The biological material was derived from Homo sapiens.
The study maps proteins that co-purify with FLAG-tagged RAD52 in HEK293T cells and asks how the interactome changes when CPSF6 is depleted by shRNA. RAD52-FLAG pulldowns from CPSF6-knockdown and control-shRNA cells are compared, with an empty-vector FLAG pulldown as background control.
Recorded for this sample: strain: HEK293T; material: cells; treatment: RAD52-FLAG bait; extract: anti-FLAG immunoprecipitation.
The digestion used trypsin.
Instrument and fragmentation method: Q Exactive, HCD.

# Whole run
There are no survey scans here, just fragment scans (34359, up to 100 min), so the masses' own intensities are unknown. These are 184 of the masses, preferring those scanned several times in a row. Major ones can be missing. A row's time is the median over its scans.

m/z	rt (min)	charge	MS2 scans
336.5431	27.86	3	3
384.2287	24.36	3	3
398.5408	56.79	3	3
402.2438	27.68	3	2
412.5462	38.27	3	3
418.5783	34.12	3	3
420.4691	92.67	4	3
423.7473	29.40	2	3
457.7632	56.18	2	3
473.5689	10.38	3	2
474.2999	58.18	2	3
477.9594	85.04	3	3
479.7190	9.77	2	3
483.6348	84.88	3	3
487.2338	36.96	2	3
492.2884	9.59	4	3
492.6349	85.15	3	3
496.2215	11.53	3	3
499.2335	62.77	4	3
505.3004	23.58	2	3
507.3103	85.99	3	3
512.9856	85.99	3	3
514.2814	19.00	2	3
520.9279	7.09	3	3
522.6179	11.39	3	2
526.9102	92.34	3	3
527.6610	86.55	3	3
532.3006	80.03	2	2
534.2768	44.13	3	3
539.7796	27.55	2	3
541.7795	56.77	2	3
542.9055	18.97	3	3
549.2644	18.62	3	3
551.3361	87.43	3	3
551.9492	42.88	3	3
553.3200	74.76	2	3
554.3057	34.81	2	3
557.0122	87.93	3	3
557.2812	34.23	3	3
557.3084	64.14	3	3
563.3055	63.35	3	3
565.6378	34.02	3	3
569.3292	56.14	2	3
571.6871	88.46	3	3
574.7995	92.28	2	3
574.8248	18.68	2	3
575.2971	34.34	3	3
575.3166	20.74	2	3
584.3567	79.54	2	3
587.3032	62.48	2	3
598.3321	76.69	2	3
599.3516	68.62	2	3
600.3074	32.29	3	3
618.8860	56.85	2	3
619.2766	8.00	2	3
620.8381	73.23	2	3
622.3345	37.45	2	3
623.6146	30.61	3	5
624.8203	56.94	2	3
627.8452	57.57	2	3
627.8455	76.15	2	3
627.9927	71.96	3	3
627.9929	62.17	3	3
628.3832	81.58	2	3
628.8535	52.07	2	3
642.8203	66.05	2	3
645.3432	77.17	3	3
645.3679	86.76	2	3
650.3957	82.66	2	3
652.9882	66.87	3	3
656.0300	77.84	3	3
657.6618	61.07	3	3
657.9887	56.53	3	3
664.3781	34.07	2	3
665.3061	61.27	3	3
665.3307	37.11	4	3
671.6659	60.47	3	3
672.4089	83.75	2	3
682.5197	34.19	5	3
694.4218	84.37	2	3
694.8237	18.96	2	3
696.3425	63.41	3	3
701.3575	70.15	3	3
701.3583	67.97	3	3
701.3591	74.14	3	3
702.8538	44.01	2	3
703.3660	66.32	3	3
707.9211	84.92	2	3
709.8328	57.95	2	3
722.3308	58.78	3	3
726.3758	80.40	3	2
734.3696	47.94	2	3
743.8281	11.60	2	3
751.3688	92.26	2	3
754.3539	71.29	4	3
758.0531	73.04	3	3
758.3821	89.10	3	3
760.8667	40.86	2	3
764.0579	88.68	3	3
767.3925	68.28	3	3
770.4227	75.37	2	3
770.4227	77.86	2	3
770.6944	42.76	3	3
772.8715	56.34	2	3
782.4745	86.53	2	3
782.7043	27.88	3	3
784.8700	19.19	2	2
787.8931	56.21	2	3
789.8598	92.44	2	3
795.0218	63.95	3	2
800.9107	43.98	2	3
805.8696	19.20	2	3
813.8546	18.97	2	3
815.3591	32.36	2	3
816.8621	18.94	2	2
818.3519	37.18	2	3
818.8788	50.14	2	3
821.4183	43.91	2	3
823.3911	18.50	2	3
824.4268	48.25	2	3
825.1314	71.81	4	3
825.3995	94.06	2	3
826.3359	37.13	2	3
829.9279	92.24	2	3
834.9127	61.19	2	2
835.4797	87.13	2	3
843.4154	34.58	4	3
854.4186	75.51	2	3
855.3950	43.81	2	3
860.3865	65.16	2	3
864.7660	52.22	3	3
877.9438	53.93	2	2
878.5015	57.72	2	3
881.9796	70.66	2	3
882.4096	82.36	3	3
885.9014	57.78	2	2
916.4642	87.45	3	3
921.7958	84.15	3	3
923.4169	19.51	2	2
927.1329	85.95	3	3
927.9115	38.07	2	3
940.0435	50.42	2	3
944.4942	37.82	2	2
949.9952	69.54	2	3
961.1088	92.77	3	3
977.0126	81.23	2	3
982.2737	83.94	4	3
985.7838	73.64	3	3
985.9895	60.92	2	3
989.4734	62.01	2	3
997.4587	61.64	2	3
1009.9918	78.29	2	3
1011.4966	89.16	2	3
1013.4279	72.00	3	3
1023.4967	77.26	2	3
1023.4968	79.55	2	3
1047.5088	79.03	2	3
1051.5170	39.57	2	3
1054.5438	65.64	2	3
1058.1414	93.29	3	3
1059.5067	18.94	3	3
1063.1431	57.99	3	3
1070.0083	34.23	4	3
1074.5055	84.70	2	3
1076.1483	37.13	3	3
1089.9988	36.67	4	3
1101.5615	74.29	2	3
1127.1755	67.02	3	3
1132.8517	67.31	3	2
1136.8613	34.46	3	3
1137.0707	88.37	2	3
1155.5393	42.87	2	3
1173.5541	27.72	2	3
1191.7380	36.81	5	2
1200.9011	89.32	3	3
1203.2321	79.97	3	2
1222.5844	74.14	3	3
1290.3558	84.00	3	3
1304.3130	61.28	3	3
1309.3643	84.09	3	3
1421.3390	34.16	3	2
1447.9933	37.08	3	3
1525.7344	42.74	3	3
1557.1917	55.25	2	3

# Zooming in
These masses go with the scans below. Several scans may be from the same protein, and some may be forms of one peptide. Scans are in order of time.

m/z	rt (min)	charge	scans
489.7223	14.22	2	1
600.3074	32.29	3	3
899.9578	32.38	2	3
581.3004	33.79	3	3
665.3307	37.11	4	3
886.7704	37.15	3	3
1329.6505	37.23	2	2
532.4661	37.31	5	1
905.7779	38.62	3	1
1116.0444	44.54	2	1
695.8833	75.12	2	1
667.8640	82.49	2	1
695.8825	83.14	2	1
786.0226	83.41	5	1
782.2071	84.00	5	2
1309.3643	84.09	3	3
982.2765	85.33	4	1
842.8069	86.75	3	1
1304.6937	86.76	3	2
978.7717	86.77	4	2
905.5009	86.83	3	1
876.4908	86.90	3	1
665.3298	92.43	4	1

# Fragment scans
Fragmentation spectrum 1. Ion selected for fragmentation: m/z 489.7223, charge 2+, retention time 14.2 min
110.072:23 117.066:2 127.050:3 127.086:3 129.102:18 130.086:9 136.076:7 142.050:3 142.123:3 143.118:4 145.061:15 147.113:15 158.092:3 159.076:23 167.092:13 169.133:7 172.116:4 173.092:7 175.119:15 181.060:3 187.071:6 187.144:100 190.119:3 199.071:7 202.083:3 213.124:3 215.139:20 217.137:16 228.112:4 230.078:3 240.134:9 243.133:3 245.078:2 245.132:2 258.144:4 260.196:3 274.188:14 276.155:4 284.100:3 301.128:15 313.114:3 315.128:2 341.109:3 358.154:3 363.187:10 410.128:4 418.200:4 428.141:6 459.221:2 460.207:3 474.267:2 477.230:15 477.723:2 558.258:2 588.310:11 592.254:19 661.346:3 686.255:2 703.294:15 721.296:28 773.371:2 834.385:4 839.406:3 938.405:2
Ranked matches: {"[+43.0058]-TLEDNSEK": "90%"}
Protein: DNA repair protein RAD52 homolog (RAD52, P43351)
Peak assignments: 147.113: y1+ | 276.155: y2+ | 363.187: y3+ | 477.230: y4+ | 592.254: y5+ | 721.296: y6+ | 834.385: y7+ | 145.061: b1+ | 258.144: b2+ | 703.294: b6+ | 129.102: y1-H2O+ | 130.086: y1-NH3+ | 459.221: y4-H2O+ | 460.207: y4-NH3+ | 240.134: b2-H2O+ | 686.255: b6-NH3+ | 117.066: a1+

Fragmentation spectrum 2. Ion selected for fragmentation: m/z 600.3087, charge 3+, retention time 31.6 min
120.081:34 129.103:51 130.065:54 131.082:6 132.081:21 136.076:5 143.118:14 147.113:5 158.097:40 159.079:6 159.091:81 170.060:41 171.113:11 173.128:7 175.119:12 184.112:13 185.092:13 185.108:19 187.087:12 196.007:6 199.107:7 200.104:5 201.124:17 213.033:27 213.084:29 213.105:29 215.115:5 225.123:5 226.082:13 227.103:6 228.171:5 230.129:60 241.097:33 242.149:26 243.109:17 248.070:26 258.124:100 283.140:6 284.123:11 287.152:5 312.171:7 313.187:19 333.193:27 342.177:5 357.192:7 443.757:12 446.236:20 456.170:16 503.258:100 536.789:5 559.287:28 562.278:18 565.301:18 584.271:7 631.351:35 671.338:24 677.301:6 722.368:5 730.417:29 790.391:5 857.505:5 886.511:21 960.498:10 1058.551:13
Ranked matches: {"WAVTPDAGDGVVK[+57.0215]PSSR": "65%"}
Protein: DNA repair protein RAD52 homolog (RAD52, P43351), if the peptide is right
Peak assignments: 175.119: y1+ | 446.236: y4+ | 631.351: y5+ | 730.417: y6+ | 886.511: y8+ | 443.757: y8++ | 1058.551: y10+ | 565.301: y11++ | 671.338: y13++ | 258.124: b2+ | 357.192: b3+ | 230.129: a2+ | 284.123: PDA internal | 456.170: PDAGD internal | 159.091: W immonium

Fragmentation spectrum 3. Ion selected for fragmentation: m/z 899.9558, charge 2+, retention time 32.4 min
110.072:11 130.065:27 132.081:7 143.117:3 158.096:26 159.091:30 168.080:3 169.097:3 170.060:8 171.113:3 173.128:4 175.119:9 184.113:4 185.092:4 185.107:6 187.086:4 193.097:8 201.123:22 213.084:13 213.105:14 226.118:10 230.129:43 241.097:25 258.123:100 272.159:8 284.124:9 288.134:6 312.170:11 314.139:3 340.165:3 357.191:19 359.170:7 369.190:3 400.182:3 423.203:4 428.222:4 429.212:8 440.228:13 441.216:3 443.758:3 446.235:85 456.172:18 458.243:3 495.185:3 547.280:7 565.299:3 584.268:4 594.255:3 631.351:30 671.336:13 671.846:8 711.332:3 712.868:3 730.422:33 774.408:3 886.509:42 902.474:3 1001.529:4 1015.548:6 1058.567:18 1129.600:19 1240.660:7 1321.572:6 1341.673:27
Ranked matches: {"WAVTPDAGDGVVK[+57.0215]PSSR": "90%"}
Protein: DNA repair protein RAD52 homolog (RAD52, P43351)
Peak assignments: 175.119: y1+ | 446.235: y4+ | 631.351: y5+ | 730.422: y6+ | 886.509: y8+ | 443.758: y8++ | 1001.529: y9+ | 1058.567: y10+ | 1129.600: y11+ | 565.299: y11++ | 1341.673: y13+ | 671.336: y13++ | 258.123: b2+ | 357.191: b3+ | 458.243: b4+ | 428.222: y4-H2O+ | 429.212: y4-NH3+ | 712.868: y14-H2O++ | 440.228: b4-H2O+ | 230.129: a2+ | 143.117: AV-CO internal | 171.113: AV internal | 173.128: VT-CO internal | 185.092: PS internal | 201.123: VT internal | 272.159: AVT internal | 284.124: PDA internal | 456.172: PDAGD internal | 159.091: W immonium

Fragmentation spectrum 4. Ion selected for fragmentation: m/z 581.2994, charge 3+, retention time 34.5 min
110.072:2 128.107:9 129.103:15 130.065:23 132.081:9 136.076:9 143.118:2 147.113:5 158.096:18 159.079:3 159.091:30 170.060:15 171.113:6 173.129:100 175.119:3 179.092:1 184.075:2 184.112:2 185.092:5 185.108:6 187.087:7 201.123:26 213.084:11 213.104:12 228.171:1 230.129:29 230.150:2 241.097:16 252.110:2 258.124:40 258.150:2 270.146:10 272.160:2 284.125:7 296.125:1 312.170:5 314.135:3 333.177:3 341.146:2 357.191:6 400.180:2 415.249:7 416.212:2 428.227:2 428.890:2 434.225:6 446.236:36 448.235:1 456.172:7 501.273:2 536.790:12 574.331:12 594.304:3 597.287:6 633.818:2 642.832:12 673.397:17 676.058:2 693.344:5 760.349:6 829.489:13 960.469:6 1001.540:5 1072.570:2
Compared with scan 3, the neutral mass is about 57.02 Da lighter. The peaks in common include scan 3's b2+, b3+, y1+ and y4+. Moved by the same mass, divided by the ion's charge: scan 3's y5+ to 574.331, y6+ to 673.397, y8+ to 829.489, y8++ to 415.249, y10+ to 1001.540.
Ranked matches: {"WAVTPDAGDGVVKPSSR": "99%"}
Protein: DNA repair protein RAD52 homolog (RAD52, P43351)
Peak assignments: 175.119: y1+ | 446.236: y4+ | 574.331: y5+ | 673.397: y6+ | 829.489: y8+ | 415.249: y8++ | 1001.540: y10+ | 501.273: y10++ | 1072.570: y11+ | 536.790: y11++ | 594.304: y12++ | 642.832: y13++ | 693.344: y14++ | 258.124: b2+ | 357.191: b3+ | 428.227: y4-H2O+ | 633.818: y13-H2O++ | 230.129: a2+ | 272.160: AVT internal | 284.125: PDA internal | 296.125: TPD-H2O internal | 314.135: TPD internal | 341.146: PDAG internal | 456.172: PDAGD internal | 159.091: W immonium
Probably mixed in: SISLYYTGEK/2 at m/z 580.80, with 147.113: y1+ | 201.123: b2+ | 333.177: y3+ | 434.225: y4+ | 597.287: y5+ | 760.349: y6+ | 960.469: y8+

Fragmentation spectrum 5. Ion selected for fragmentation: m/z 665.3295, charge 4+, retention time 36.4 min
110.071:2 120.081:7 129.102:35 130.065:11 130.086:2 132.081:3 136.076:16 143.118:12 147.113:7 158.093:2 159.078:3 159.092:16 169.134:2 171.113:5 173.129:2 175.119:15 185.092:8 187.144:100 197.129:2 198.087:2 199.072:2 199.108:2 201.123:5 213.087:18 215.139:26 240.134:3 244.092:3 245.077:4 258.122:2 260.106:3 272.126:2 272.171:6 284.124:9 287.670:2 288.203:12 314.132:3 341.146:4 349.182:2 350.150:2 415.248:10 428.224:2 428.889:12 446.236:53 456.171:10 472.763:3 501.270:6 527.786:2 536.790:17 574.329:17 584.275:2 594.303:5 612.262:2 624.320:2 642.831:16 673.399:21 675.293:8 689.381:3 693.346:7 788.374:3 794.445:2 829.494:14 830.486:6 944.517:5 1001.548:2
Compared with scan 4, this peptide measures about 916.41 Da heavier. Recurring here: that scan's y6+, y8+, y8++, y10+, y10++, y11++, y12++ and y13++.
Ranked matches: {"TLEDNSEKWAVTPDAGDGVVKPSSR": "99%"}
Protein: DNA repair protein RAD52 homolog (RAD52, P43351)
Peak assignments: 175.119: y1+ | 349.182: y3+ | 446.236: y4+ | 574.329: y5+ | 287.670: y5++ | 673.399: y6+ | 829.494: y8+ | 415.248: y8++ | 944.517: y9+ | 472.763: y9++ | 1001.548: y10+ | 501.270: y10++ | 536.790: y11++ | 594.303: y12++ | 642.831: y13++ | 428.889: y13+++ | 215.139: b2+ | 158.093: y1-NH3+ | 428.224: y4-H2O+ | 527.786: y11-H2O++ | 197.129: b2-H2O+ | 187.144: a2+ | 143.118: AV-CO internal | 171.113: AV internal | 173.129: VT-CO internal | 185.092: PS internal | 199.108: TP internal | 201.123: VT internal | 213.087: PD internal | 244.092: DAG internal | 245.077: ED internal | 258.122: WA internal | 272.126: DGV internal | 284.124: PDA internal | 314.132: TPD internal | 341.146: PDAG internal | 456.171: PDAGD internal | 159.092: W immonium

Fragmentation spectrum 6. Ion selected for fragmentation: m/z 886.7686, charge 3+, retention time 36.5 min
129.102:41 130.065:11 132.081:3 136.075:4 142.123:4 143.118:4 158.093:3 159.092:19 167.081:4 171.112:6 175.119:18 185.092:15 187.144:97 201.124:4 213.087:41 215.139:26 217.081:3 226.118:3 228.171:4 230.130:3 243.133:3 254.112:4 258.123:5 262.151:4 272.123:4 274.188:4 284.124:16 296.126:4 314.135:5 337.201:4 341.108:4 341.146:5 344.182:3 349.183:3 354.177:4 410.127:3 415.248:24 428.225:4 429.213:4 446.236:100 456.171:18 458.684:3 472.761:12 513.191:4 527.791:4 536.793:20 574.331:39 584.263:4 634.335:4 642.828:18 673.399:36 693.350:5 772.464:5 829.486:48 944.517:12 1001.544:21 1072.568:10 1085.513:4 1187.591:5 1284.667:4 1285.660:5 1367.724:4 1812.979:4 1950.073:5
Same neutral mass as scan 5, at another charge and at about the same time. The peaks in common include scan 5's y6+, y8+, y8++, y9+, y9++, y10+, y11++ and y13++.
Ranked matches: {"TLEDNSEKWAVTPDAGDGVVKPSSR": "99%"}
Protein: DNA repair protein RAD52 homolog (RAD52, P43351)
Peak assignments: 175.119: y1+ | 262.151: y2+ | 349.183: y3+ | 446.236: y4+ | 574.331: y5+ | 673.399: y6+ | 337.201: y6++ | 772.464: y7+ | 829.486: y8+ | 415.248: y8++ | 944.517: y9+ | 472.761: y9++ | 1001.544: y10+ | 1072.568: y11+ | 536.793: y11++ | 1187.591: y12+ | 1284.667: y13+ | 642.828: y13++ | 693.350: y14++ | 215.139: b2+ | 344.182: b3+ | 158.093: y1-NH3+ | 428.225: y4-H2O+ | 429.213: y4-NH3+ | 527.791: y11-H2O++ | 187.144: a2+ | 143.118: AV-CO internal | 167.081: PS-H2O internal | 171.112: AV internal | 185.092: PS internal | 201.124: VT internal | 213.087: PD internal | 217.081: SE internal | 228.171: VK internal | 230.130: WA-CO internal | 243.133: LE internal | 258.123: WA internal | 272.123: DGV internal | 284.124: PDA internal | 296.126: TPD-H2O internal | 314.135: TPD internal | 341.146: PDAG internal | 456.171: PDAGD internal | 513.191: PDAGDG internal | 159.092: W immonium | 1285.660: y13+ 13C

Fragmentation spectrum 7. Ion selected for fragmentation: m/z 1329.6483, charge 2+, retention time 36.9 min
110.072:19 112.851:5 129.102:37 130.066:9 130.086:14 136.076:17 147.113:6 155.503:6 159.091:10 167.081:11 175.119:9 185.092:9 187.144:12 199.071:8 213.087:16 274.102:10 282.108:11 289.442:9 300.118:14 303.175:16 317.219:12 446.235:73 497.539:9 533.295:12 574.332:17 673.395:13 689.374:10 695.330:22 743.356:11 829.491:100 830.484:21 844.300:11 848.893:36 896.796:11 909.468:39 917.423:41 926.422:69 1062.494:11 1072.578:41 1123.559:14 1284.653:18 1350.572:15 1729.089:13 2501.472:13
The same neutral mass as scan 6, at another charge and at about the same time. Recurring here: that scan's y1+, y4+, y5+, y6+, y8+, y11+ and y13+.
Ranked matches: {"TLEDNSEKWAVTPDAGDGVVKPSSR": "90%"}
Protein: DNA repair protein RAD52 homolog (RAD52, P43351)
Peak assignments: 175.119: y1+ | 446.235: y4+ | 574.332: y5+ | 673.395: y6+ | 829.491: y8+ | 1072.578: y11+ | 1284.653: y13+ | 917.423: b8+ | 848.893: b16-H2O++ | 187.144: a2+ | 167.081: PS-H2O internal | 185.092: PS internal | 213.087: PD internal | 159.091: W immonium

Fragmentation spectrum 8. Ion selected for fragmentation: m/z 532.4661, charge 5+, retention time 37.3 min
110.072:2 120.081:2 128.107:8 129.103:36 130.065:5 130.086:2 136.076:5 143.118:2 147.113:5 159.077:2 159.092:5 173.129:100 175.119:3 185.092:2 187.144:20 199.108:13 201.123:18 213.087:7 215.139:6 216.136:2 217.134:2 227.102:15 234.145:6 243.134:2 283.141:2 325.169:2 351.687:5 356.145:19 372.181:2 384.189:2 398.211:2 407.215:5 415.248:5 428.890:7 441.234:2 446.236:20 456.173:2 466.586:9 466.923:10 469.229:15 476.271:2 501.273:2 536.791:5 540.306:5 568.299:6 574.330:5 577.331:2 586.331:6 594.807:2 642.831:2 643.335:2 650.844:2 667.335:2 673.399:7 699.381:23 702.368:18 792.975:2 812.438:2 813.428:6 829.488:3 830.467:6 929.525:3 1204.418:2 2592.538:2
The same neutral mass as scan 5, in a different charge state. Recurring here: that scan's y5+, y6+, y8+, y8++, y10++, y11++, y13++ and y13+++.
Ranked matches: {"TLEDNSEKWAVTPDAGDGVVKPSSR": "90%"}
Protein: DNA repair protein RAD52 homolog (RAD52, P43351)
Peak assignments: 175.119: y1+ | 446.236: y4+ | 574.330: y5+ | 673.399: y6+ | 829.488: y8+ | 415.248: y8++ | 501.273: y10++ | 536.791: y11++ | 642.831: y13++ | 428.890: y13+++ | 215.139: b2+ | 187.144: a2+ | 159.092: W immonium | 643.335: y13++ 13C
Probably mixed in: TVPEELVKPEELSK/3 at m/z 533.29, with 147.113: y1+ | 201.123: b2+ | 234.145: y2+ | 476.271: y4+ | 702.368: y6+ | 830.467: y7+ | 929.525: y8+

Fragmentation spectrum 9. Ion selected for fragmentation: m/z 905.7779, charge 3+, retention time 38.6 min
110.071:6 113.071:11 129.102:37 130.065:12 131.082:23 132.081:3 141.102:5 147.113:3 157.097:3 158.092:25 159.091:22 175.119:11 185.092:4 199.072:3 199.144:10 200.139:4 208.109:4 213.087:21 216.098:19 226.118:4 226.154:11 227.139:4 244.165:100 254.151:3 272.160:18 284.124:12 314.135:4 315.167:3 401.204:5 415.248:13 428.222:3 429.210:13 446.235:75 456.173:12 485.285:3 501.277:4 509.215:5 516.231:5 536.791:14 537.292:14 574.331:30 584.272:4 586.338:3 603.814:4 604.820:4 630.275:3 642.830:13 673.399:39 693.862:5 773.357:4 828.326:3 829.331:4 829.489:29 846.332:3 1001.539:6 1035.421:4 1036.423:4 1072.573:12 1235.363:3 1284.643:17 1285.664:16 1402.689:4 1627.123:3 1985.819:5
Against scan 8, the neutral mass is about 57.02 Da heavier. The peaks in common include that scan's y4+, y5+, y6+, y8+, y8++, y10++, y11++ and y13++. Moved by the same mass: scan 8's b2+ to 272.160.
Ranked matches: {"[+57.0215]-TLEDNSEKWAVTPDAGDGVVKPSSR": "75%"}
Protein: DNA repair protein RAD52 homolog (RAD52, P43351), if the peptide is right
Peak assignments: 175.119: y1+ | 446.235: y4+ | 574.331: y5+ | 673.399: y6+ | 829.489: y8+ | 415.248: y8++ | 1001.539: y10+ | 501.277: y10++ | 1072.573: y11+ | 536.791: y11++ | 1284.643: y13+ | 642.830: y13++ | 272.160: b2+ | 401.204: b3+ | 516.231: b4+ | 630.275: b5+ | 158.092: y1-NH3+ | 428.222: y4-H2O+ | 429.210: y4-NH3+ | 254.151: b2-H2O+ | 131.082: a1+ | 244.165: a2+ | 129.102: GV-CO internal | 157.097: GV internal | 185.092: PS internal | 199.144: VV internal | 213.087: PD internal | 226.154: KP internal | 284.124: PDA internal | 314.135: TPD internal | 456.173: PDAGD internal | 485.285: KWAV internal | 159.091: W immonium | 537.292: y11++ 13C

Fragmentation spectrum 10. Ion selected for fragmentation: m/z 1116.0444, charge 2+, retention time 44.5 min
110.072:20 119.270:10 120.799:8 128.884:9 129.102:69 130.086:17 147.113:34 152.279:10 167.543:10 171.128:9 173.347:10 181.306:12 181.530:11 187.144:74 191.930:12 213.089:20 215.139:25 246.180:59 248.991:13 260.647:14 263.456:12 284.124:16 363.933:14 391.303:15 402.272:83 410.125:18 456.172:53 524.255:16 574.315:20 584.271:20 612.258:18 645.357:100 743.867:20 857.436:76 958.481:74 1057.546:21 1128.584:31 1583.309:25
Relative to scan 7, the neutral mass is about 427.21 Da lighter. Moved by the same mass: scan 7's y6+ to 246.180 (y2+ here), y11+ to 645.357 (y7+ here), y13+ to 857.436 (y9+ here).
Ranked matches: {"TLEDNSEKWAVTPDAGDGVVK": "99%"}
Protein: DNA repair protein RAD52 homolog (RAD52, P43351)
Peak assignments: 147.113: y1+ | 246.180: y2+ | 402.272: y4+ | 574.315: y6+ | 645.357: y7+ | 857.436: y9+ | 958.481: y10+ | 1057.546: y11+ | 1128.584: y12+ | 215.139: b2+ | 129.102: y1-H2O+ | 130.086: y1-NH3+ | 187.144: a2+ | 213.089: PD internal | 284.124: PDA internal | 456.172: PDAGD internal

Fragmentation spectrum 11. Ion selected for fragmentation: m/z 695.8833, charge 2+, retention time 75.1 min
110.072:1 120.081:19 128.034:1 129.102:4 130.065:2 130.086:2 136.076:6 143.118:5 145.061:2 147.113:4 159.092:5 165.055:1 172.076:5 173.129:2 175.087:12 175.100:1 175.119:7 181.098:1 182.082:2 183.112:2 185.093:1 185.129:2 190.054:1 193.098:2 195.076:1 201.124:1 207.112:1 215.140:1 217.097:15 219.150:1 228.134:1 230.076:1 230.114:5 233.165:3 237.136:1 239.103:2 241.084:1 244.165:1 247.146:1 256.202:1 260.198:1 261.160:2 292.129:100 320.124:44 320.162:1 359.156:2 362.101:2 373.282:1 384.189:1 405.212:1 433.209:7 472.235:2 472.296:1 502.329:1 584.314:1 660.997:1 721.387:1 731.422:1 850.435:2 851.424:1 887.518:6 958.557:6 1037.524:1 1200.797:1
Ranked matches: {"[+57.0215]-DFLAGVTQELIK": "70%"}
Protein: DNA repair protein RAD52 homolog (RAD52, P43351), if the peptide is right
Peak assignments: 147.113: y1+ | 260.198: y2+ | 373.282: y3+ | 502.329: y4+ | 887.518: y8+ | 958.557: y9+ | 320.124: b2+ | 433.209: b3+ | 129.102: y1-H2O+ | 130.086: y1-NH3+ | 145.061: a1+ | 292.129: a2+ | 405.212: a3+ | 173.129: VT-CO internal | 183.112: VT-H2O internal | 185.129: LA internal | 201.124: VT internal | 228.134: AGV internal | 230.114: TQ internal | 233.165: FL-CO internal | 261.160: FL internal | 359.156: TQE internal | 120.081: F immonium

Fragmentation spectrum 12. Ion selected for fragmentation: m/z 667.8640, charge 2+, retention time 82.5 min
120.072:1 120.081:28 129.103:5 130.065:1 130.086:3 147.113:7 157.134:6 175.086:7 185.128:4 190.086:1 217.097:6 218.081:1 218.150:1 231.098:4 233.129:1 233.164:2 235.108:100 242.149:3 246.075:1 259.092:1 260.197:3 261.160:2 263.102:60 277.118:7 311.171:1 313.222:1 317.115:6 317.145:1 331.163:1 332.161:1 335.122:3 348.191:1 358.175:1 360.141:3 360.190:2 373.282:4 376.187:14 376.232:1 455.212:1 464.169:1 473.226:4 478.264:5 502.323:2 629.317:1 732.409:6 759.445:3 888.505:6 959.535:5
Ranked matches: {"DFLAGVTQ[+0.9840]ELIK": "95%"}
Protein: DNA repair protein RAD52 homolog (RAD52, P43351)
Peak assignments: 147.113: y1+ | 260.197: y2+ | 373.282: y3+ | 502.323: y4+ | 732.409: y6+ | 888.505: y8+ | 959.535: y9+ | 263.102: b2+ | 376.187: b3+ | 129.103: y1-H2O+ | 130.086: y1-NH3+ | 358.175: b3-H2O+ | 235.108: a2+ | 348.191: a3+ | 157.134: LA-CO internal | 185.128: LA internal | 231.098: TQ[+0.9840] internal | 233.164: FL-CO internal | 242.149: LAG internal | 259.092: Q[+0.9840]E internal | 261.160: FL internal | 360.141: TQ[+0.9840]E internal | 473.226: TQ[+0.9840]EL internal | 120.081: F immonium

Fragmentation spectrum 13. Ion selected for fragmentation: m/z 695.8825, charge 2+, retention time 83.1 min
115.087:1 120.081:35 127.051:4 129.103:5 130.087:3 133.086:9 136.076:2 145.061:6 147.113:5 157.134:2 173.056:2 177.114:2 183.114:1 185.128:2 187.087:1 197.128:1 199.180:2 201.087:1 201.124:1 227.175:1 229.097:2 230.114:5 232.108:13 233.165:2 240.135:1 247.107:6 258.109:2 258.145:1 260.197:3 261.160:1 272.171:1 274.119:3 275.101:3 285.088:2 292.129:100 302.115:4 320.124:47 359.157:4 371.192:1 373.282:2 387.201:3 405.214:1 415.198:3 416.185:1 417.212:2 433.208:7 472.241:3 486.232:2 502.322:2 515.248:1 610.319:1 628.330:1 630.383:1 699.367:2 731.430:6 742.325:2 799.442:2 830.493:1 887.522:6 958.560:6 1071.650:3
Against scan 12, the neutral mass is about 56.04 Da heavier. Recurring here: scan 12's y1+, y2+, y3+ and y4+.
Ranked matches: {"[+57.0215]-DFLAGVTQELIK": "70%", "D[+57.0215]FLAGVTQELIK": "20%"}
The fragments leave the site open.
Protein: DNA repair protein RAD52 homolog (RAD52, P43351)
Peak assignments, assuming the first: 147.113: y1+ | 260.197: y2+ | 373.282: y3+ | 502.322: y4+ | 630.383: y5+ | 731.430: y6+ | 830.493: y7+ | 887.522: y8+ | 958.560: y9+ | 1071.650: y10+ | 173.056: b1+ | 320.124: b2+ | 433.208: b3+ | 129.103: y1-H2O+ | 130.087: y1-NH3+ | 302.115: b2-H2O+ | 415.198: b3-H2O+ | 486.232: b4-H2O+ | 145.061: a1+ | 292.129: a2+ | 405.214: a3+ | 157.134: LA-CO internal | 183.114: VT-H2O internal | 185.128: LA internal | 199.180: LI-CO internal | 201.124: VT internal | 227.175: LI internal | 230.114: TQ internal | 233.165: FL-CO internal | 240.135: GVT-H2O internal | 258.109: QE internal | 258.145: GVT internal | 261.160: FL internal | 359.157: TQE internal | 371.192: QEL internal | 472.241: TQEL internal | 120.081: F immonium

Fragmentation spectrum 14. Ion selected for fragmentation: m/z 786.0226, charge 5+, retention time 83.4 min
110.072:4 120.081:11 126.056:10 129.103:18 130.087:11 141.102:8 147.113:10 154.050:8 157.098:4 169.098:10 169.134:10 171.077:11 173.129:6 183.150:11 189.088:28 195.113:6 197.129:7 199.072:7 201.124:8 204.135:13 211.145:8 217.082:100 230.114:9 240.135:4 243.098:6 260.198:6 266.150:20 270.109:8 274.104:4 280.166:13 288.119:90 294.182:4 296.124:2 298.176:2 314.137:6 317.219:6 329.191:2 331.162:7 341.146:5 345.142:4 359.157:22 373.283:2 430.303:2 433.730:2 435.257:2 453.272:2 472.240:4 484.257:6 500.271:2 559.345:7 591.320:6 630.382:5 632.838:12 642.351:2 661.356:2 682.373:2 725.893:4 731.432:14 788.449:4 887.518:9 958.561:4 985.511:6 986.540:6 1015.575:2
Ranked matches: not identified

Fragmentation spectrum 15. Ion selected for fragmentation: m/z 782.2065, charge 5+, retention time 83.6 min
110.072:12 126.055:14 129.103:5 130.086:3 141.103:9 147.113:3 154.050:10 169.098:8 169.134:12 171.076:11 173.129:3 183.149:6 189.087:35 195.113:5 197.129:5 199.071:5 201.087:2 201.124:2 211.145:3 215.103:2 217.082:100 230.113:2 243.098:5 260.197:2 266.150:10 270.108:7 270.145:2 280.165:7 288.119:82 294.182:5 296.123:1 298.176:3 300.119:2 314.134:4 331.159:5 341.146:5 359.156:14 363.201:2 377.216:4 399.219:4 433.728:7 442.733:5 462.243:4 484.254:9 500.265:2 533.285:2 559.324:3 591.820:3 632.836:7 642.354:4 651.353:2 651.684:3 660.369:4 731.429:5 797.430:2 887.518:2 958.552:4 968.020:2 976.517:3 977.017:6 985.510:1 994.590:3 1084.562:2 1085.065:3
Ranked matches: {"SEAAPPAPPVTHSTPVTVSEPLLEKDFLAGVTQELIK with a calcium ion in place of two protons (+37.947 Da); the site is not settled": "40%"}
Protein: DNA repair protein RAD52 homolog (RAD52, P43351), if the peptide is right
Peak assignments: 147.113: y1+ | 260.197: y2+ | 731.429: y6+ | 887.518: y8+ | 958.552: y9+ | 976.517: y17++ | 651.353: y17+++ | 1084.562: y19++ | 217.082: b2+ | 288.119: b3+ | 359.156: b4+ | 129.103: y1-H2O+ | 130.086: y1-NH3+ | 968.020: y17-NH3++ | 199.071: b2-H2O+ | 270.108: b3-H2O+ | 341.146: b4-H2O+ | 189.087: a2+ | 331.159: a4+ | 141.103: AP-CO internal | 169.098: AP internal | 169.134: PV-CO internal | 173.129: VT-CO internal | 183.149: PL-CO internal | 195.113: PP internal | 197.129: PV internal | 201.087: EA internal | 201.124: VT internal | 211.145: PL internal | 230.113: TQ internal | 266.150: APP internal | 280.165: PVT-H2O internal | 294.182: PPV internal | 296.123: SEP-H2O internal | 298.176: PVT internal | 314.134: SEP internal | 363.201: PPAP internal | 559.324: PPAPPV internal | 110.072: H immonium | 651.684: y17+++ 13C | 977.017: y17++ 13C | 1085.065: y19++ 13C

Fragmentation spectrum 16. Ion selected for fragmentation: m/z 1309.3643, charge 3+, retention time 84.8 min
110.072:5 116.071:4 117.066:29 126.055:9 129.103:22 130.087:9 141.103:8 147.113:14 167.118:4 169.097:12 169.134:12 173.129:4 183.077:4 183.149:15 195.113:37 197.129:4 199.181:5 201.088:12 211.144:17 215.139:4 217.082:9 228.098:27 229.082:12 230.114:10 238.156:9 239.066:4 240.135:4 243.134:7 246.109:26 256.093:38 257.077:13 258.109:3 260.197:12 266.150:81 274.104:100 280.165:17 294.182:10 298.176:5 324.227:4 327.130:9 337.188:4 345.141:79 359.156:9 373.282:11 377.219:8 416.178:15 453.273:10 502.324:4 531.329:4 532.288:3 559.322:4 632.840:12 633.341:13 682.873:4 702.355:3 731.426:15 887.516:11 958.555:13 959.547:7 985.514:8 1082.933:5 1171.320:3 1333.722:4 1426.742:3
Ranked matches: {"[+57.0215]-SEAAPPAPPVTHSTPVTVSEPLLEKDFLAGVTQELIK": "40%"}
Protein: DNA repair protein RAD52 homolog (RAD52, P43351), if the peptide is right
Peak assignments: 147.113: y1+ | 260.197: y2+ | 373.282: y3+ | 502.324: y4+ | 731.426: y6+ | 887.516: y8+ | 958.555: y9+ | 274.104: b2+ | 345.141: b3+ | 416.178: b4+ | 129.103: y1-H2O+ | 130.087: y1-NH3+ | 256.093: b2-H2O+ | 327.130: b3-H2O+ | 117.066: a1+ | 246.109: a2+ | 141.103: AP-CO internal | 167.118: PP-CO internal | 169.097: AP internal | 169.134: PV-CO internal | 183.077: EA-H2O internal | 183.149: PL-CO internal | 195.113: PP internal | 197.129: PV internal | 201.088: EA internal | 211.144: PL internal | 215.139: LE-CO internal | 217.082: SE internal | 230.114: TQ internal | 240.135: AAP internal | 243.134: LE internal | 258.109: QE internal | 266.150: APP internal | 280.165: PVT-H2O internal | 294.182: PPV internal | 298.176: PVT internal | 324.227: PLL internal | 337.188: AAPP internal | 359.156: TQE internal | 453.273: EPLL internal | 532.288: PPVTH internal | 559.322: PPAPPV internal | 110.072: H immonium

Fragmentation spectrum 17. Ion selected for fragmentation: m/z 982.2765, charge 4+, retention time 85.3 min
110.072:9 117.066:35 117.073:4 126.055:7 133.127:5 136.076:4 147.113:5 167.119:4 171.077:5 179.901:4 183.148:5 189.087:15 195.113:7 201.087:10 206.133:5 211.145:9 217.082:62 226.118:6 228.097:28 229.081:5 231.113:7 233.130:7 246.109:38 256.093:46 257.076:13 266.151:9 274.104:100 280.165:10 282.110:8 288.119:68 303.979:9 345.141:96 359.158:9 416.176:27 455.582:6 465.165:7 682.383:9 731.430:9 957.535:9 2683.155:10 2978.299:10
Ranked matches: {"[+57.0215]-SEAAPPAPPVTHSTPVTVSEPLLEKDFLAGVTQELIK": "40%"}
Protein: DNA repair protein RAD52 homolog (RAD52, P43351), if the peptide is right
Peak assignments: 147.113: y1+ | 731.430: y6+ | 274.104: b2+ | 345.141: b3+ | 416.176: b4+ | 256.093: b2-H2O+ | 117.066: a1+ | 246.109: a2+ | 167.119: PP-CO internal | 171.077: ST-H2O internal | 183.148: PL-CO internal | 189.087: ST internal | 195.113: PP internal | 201.087: EA internal | 211.145: PL internal | 217.082: SE internal | 266.151: APP internal | 359.158: TQE internal | 110.072: H immonium

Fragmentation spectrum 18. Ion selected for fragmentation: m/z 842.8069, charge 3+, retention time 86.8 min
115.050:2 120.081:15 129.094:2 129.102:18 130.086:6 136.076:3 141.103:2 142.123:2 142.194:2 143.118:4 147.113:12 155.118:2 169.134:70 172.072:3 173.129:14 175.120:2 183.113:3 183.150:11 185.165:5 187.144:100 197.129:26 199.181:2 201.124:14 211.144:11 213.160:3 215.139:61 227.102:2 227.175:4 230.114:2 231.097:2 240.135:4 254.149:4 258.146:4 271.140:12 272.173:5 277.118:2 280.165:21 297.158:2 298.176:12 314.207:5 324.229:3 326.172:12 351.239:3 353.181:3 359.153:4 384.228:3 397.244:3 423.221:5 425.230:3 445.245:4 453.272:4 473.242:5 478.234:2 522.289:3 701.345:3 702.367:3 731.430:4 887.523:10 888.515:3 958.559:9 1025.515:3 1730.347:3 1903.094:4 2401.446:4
Ranked matches: {"PVTVSEPLLEKDFLAGVTQELIK": "90%"}
Protein: DNA repair protein RAD52 homolog (RAD52, P43351)
Peak assignments: 147.113: y1+ | 187.144: y3++ | 731.430: y6+ | 887.523: y8+ | 958.559: y9+ | 197.129: b2+ | 298.176: b3+ | 397.244: b4+ | 129.102: y1-H2O+ | 130.086: y1-NH3+ | 280.165: b3-H2O+ | 169.134: a2+ | 173.129: VT-CO internal | 183.113: VT-H2O internal | 183.150: PL-CO internal | 199.181: LL-CO internal | 201.124: VT internal | 211.144: PL internal | 227.102: EP internal | 227.175: LL internal | 230.114: TQ internal | 240.135: EK-H2O internal | 258.146: EK internal | 324.229: PLL internal | 453.272: EPLL internal | 120.081: F immonium

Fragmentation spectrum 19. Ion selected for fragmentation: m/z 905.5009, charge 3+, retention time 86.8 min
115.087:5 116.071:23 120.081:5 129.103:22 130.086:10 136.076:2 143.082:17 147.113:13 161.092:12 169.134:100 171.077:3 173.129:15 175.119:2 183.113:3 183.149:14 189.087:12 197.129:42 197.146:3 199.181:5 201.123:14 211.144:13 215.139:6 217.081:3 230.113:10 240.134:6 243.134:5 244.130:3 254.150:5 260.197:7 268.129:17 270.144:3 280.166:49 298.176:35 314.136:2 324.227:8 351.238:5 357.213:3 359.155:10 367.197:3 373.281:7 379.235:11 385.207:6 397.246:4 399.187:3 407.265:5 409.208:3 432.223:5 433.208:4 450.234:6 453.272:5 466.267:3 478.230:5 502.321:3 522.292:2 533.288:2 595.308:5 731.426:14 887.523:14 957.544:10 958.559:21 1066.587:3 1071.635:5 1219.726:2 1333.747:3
Against scan 18, this peptide measures about 188.08 Da heavier. Shared peaks include that scan's y1+, y6+, y8+ and y9+. Shifted by that mass: that scan's b2+ to 385.207 (b4+ here).
Ranked matches: {"STPVTVSEPLLEKDFLAGVTQELIK": "99%"}
Protein: DNA repair protein RAD52 homolog (RAD52, P43351)
Peak assignments: 147.113: y1+ | 260.197: y2+ | 373.281: y3+ | 502.321: y4+ | 731.426: y6+ | 887.523: y8+ | 958.559: y9+ | 1071.635: y10+ | 1333.747: y12+ | 957.544: y17++ | 189.087: b2+ | 385.207: b4+ | 129.103: y1-H2O+ | 130.086: y1-NH3+ | 357.213: y6-H2O++ | 171.077: b2-H2O+ | 268.129: b3-H2O+ | 367.197: b4-H2O+ | 161.092: a2+ | 280.166: TPV-H2O internal | 298.176: TPV internal | 314.136: SEP internal | 324.227: PLL internal | 359.155: TQE internal | 397.246: PVTV internal | 453.272: EPLL internal | 120.081: F immonium

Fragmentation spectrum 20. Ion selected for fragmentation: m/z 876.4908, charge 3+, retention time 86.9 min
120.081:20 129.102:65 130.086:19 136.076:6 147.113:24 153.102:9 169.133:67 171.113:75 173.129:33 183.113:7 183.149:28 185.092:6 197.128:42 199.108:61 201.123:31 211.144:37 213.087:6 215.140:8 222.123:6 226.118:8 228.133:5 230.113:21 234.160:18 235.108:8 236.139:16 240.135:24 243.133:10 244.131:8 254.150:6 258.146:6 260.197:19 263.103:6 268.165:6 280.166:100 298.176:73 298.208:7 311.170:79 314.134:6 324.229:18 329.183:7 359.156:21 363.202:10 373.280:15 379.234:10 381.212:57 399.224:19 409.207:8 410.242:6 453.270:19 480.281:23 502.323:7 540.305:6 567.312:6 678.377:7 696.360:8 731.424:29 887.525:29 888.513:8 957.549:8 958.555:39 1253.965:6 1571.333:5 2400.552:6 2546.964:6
Against scan 19, this peptide measures about 87.03 Da lighter. The peaks in common include that scan's y1+, y2+, y3+, y4+, y6+, y8+, y9+ and y17++. Shifted by that mass: scan 19's b4+ to 298.176 (b3+ here).
Ranked matches: {"TPVTVSEPLLEKDFLAGVTQELIK": "90%"}
Protein: DNA repair protein RAD52 homolog (RAD52, P43351)
Peak assignments: 147.113: y1+ | 260.197: y2+ | 373.280: y3+ | 502.323: y4+ | 731.424: y6+ | 887.525: y8+ | 958.555: y9+ | 957.549: y17++ | 199.108: b2+ | 298.176: b3+ | 399.224: b4+ | 129.102: y1-H2O+ | 130.086: y1-NH3+ | 280.166: b3-H2O+ | 381.212: b4-H2O+ | 480.281: b5-H2O+ | 567.312: b6-H2O+ | 696.360: b7-H2O+ | 171.113: a2+ | 169.133: PV-CO internal | 173.129: VT-CO internal | 183.113: VT-H2O internal | 183.149: PL-CO internal | 197.128: PV internal | 201.123: VT internal | 211.144: PL internal | 215.140: LE-CO internal | 228.133: AGV internal | 230.113: TQ internal | 235.108: DF-CO internal | 240.135: EK-H2O internal | 243.133: LE internal | 244.131: KD internal | 258.146: EK internal | 263.103: DF internal | 311.170: VTQ-H2O internal | 314.134: SEP internal | 324.229: PLL internal | 329.183: VTQ internal | 359.156: TQE internal | 453.270: EPLL internal | 120.081: F immonium

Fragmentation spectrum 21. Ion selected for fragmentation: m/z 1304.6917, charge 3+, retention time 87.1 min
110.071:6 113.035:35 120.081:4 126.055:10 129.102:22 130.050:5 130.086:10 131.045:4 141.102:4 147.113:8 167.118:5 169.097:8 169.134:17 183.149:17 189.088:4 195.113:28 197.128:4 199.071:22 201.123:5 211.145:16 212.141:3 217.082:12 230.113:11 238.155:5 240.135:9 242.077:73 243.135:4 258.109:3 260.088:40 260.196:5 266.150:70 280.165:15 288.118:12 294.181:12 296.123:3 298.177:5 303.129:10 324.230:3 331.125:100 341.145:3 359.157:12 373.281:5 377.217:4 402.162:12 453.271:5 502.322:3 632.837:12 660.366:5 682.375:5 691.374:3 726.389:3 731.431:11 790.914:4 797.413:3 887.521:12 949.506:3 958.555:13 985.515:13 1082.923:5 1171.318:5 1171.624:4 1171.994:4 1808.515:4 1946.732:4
Ranked matches: {"[+43.0058]-SEAAPPAPPVTHSTPVTVSEPLLEKDFLAGVTQELIK": "35%"}
Protein: DNA repair protein RAD52 homolog (RAD52, P43351), if the peptide is right
Peak assignments: 147.113: y1+ | 260.196: y2+ | 373.281: y3+ | 502.322: y4+ | 731.431: y6+ | 887.521: y8+ | 958.555: y9+ | 131.045: b1+ | 260.088: b2+ | 331.125: b3+ | 402.162: b4+ | 129.102: y1-H2O+ | 130.086: y1-NH3+ | 242.077: b2-H2O+ | 303.129: a3+ | 141.102: AP-CO internal | 167.118: PP-CO internal | 169.097: AP internal | 169.134: PV-CO internal | 183.149: PL-CO internal | 189.088: ST internal | 195.113: PP internal | 197.128: PV internal | 199.071: SE-H2O internal | 201.123: VT internal | 211.145: PL internal | 217.082: SE internal | 230.113: TQ internal | 240.135: AAP internal | 243.135: LE internal | 258.109: QE internal | 266.150: APP internal | 280.165: PVT-H2O internal | 294.181: PPV internal | 298.177: PVT internal | 324.230: PLL internal | 341.145: TQE-H2O internal | 359.157: TQE internal | 453.271: EPLL internal | 110.071: H immonium | 120.081: F immonium

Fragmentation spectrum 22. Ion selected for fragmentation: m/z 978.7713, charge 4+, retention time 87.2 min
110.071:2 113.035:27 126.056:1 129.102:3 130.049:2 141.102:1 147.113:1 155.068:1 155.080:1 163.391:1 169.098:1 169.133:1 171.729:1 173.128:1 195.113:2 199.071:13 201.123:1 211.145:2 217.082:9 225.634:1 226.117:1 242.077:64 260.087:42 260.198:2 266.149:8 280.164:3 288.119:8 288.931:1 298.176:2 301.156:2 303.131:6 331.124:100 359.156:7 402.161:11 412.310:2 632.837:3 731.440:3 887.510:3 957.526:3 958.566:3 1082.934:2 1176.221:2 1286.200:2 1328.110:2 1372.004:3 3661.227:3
Ranked matches: {"[+43.0058]-SEAAPPAPPVTHSTPVTVSEPLLEKDFLAGVTQELIK": "30%"}
Protein: DNA repair protein RAD52 homolog (RAD52, P43351), if the peptide is right
Peak assignments: 147.113: y1+ | 260.198: y2+ | 731.440: y6+ | 887.510: y8+ | 958.566: y9+ | 260.087: b2+ | 331.124: b3+ | 402.161: b4+ | 129.102: y1-H2O+ | 242.077: b2-H2O+ | 303.131: a3+ | 141.102: AP-CO internal | 169.098: AP internal | 173.128: VT-CO internal | 195.113: PP internal | 199.071: SE-H2O internal | 201.123: VT internal | 211.145: PL internal | 217.082: SE internal | 266.149: APP internal | 280.164: PVT-H2O internal | 298.176: PVT internal | 359.156: TQE internal | 110.071: H immonium

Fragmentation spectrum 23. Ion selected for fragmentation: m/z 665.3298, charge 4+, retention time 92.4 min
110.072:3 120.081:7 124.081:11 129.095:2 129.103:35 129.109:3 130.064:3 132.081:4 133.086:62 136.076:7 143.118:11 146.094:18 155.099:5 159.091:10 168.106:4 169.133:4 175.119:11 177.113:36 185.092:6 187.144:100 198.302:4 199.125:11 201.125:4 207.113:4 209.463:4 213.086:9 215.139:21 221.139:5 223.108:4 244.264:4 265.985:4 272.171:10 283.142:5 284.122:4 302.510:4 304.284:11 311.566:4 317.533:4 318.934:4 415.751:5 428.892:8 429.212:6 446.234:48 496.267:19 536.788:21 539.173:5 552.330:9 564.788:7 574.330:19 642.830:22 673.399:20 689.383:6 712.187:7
Same precursor as scan 5, but 56 min later. Recurring here: scan 5's b2+, y1+, y4+, y5+, y6+, y11++, y13++ and y13+++.
Ranked matches: {"TLEDNSEKWAVTPDAGDGVVKPSSR": "90%"}
Protein: DNA repair protein RAD52 homolog (RAD52, P43351)
Peak assignments: 175.119: y1+ | 446.234: y4+ | 574.330: y5+ | 673.399: y6+ | 536.788: y11++ | 642.830: y13++ | 428.892: y13+++ | 215.139: b2+ | 429.212: y4-NH3+ | 187.144: a2+ | 185.092: PS internal | 201.125: VT internal | 213.086: PD internal | 284.122: PDA internal | 159.091: W immonium

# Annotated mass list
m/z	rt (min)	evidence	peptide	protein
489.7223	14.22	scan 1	[+43.0058]-TLEDNSEK	RAD52
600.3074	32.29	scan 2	WAVTPDAGDGVVK[+57.0215]PSSR (uncertain)	RAD52, if the peptide is right
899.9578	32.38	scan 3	WAVTPDAGDGVVK[+57.0215]PSSR	RAD52
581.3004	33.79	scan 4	WAVTPDAGDGVVKPSSR	RAD52
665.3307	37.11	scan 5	TLEDNSEKWAVTPDAGDGVVKPSSR	RAD52
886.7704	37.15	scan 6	TLEDNSEKWAVTPDAGDGVVKPSSR	RAD52
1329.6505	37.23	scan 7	TLEDNSEKWAVTPDAGDGVVKPSSR	RAD52
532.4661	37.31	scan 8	TLEDNSEKWAVTPDAGDGVVKPSSR	RAD52
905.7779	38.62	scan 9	[+57.0215]-TLEDNSEKWAVTPDAGDGVVKPSSR (uncertain)	RAD52, if the peptide is right
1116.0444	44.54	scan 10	TLEDNSEKWAVTPDAGDGVVK	RAD52
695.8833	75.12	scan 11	[+57.0215]-DFLAGVTQELIK (uncertain)	RAD52, if the peptide is right
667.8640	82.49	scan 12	DFLAGVTQ[+0.9840]ELIK	RAD52
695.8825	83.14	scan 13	[+57.0215]-DFLAGVTQELIK (site uncertain)	RAD52
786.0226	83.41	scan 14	no label	-
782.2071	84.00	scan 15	SEAAPPAPPVTHSTPVTVSEPLLEKDFLAGVTQELIK, carrying a calcium ion in place of two protons (+37.947 Da) at an undetermined site (only a guess)	RAD52, if the peptide is right
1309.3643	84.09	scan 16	[+57.0215]-SEAAPPAPPVTHSTPVTVSEPLLEKDFLAGVTQELIK (only a guess)	RAD52, if the peptide is right
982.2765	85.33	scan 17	[+57.0215]-SEAAPPAPPVTHSTPVTVSEPLLEKDFLAGVTQELIK (only a guess)	RAD52, if the peptide is right
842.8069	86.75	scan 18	PVTVSEPLLEKDFLAGVTQELIK	RAD52
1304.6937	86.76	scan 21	[+43.0058]-SEAAPPAPPVTHSTPVTVSEPLLEKDFLAGVTQELIK (only a guess)	RAD52, if the peptide is right
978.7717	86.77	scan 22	[+43.0058]-SEAAPPAPPVTHSTPVTVSEPLLEKDFLAGVTQELIK (only a guess)	RAD52, if the peptide is right
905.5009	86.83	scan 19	STPVTVSEPLLEKDFLAGVTQELIK	RAD52
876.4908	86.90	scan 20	TPVTVSEPLLEKDFLAGVTQELIK	RAD52
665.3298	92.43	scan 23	TLEDNSEKWAVTPDAGDGVVKPSSR	RAD52

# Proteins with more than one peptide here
- Scans 1, 3, 4, 5, 6, 7, 8, 10, 12, 13, 18, 19, 20 and 23: 8 peptides of DNA repair protein RAD52 homolog (RAD52, P43351). These scans cover residues 299-348 of its 418 residues. Scans 2, 9, 11, 15, 16, 17, 21 and 22 may belong here too.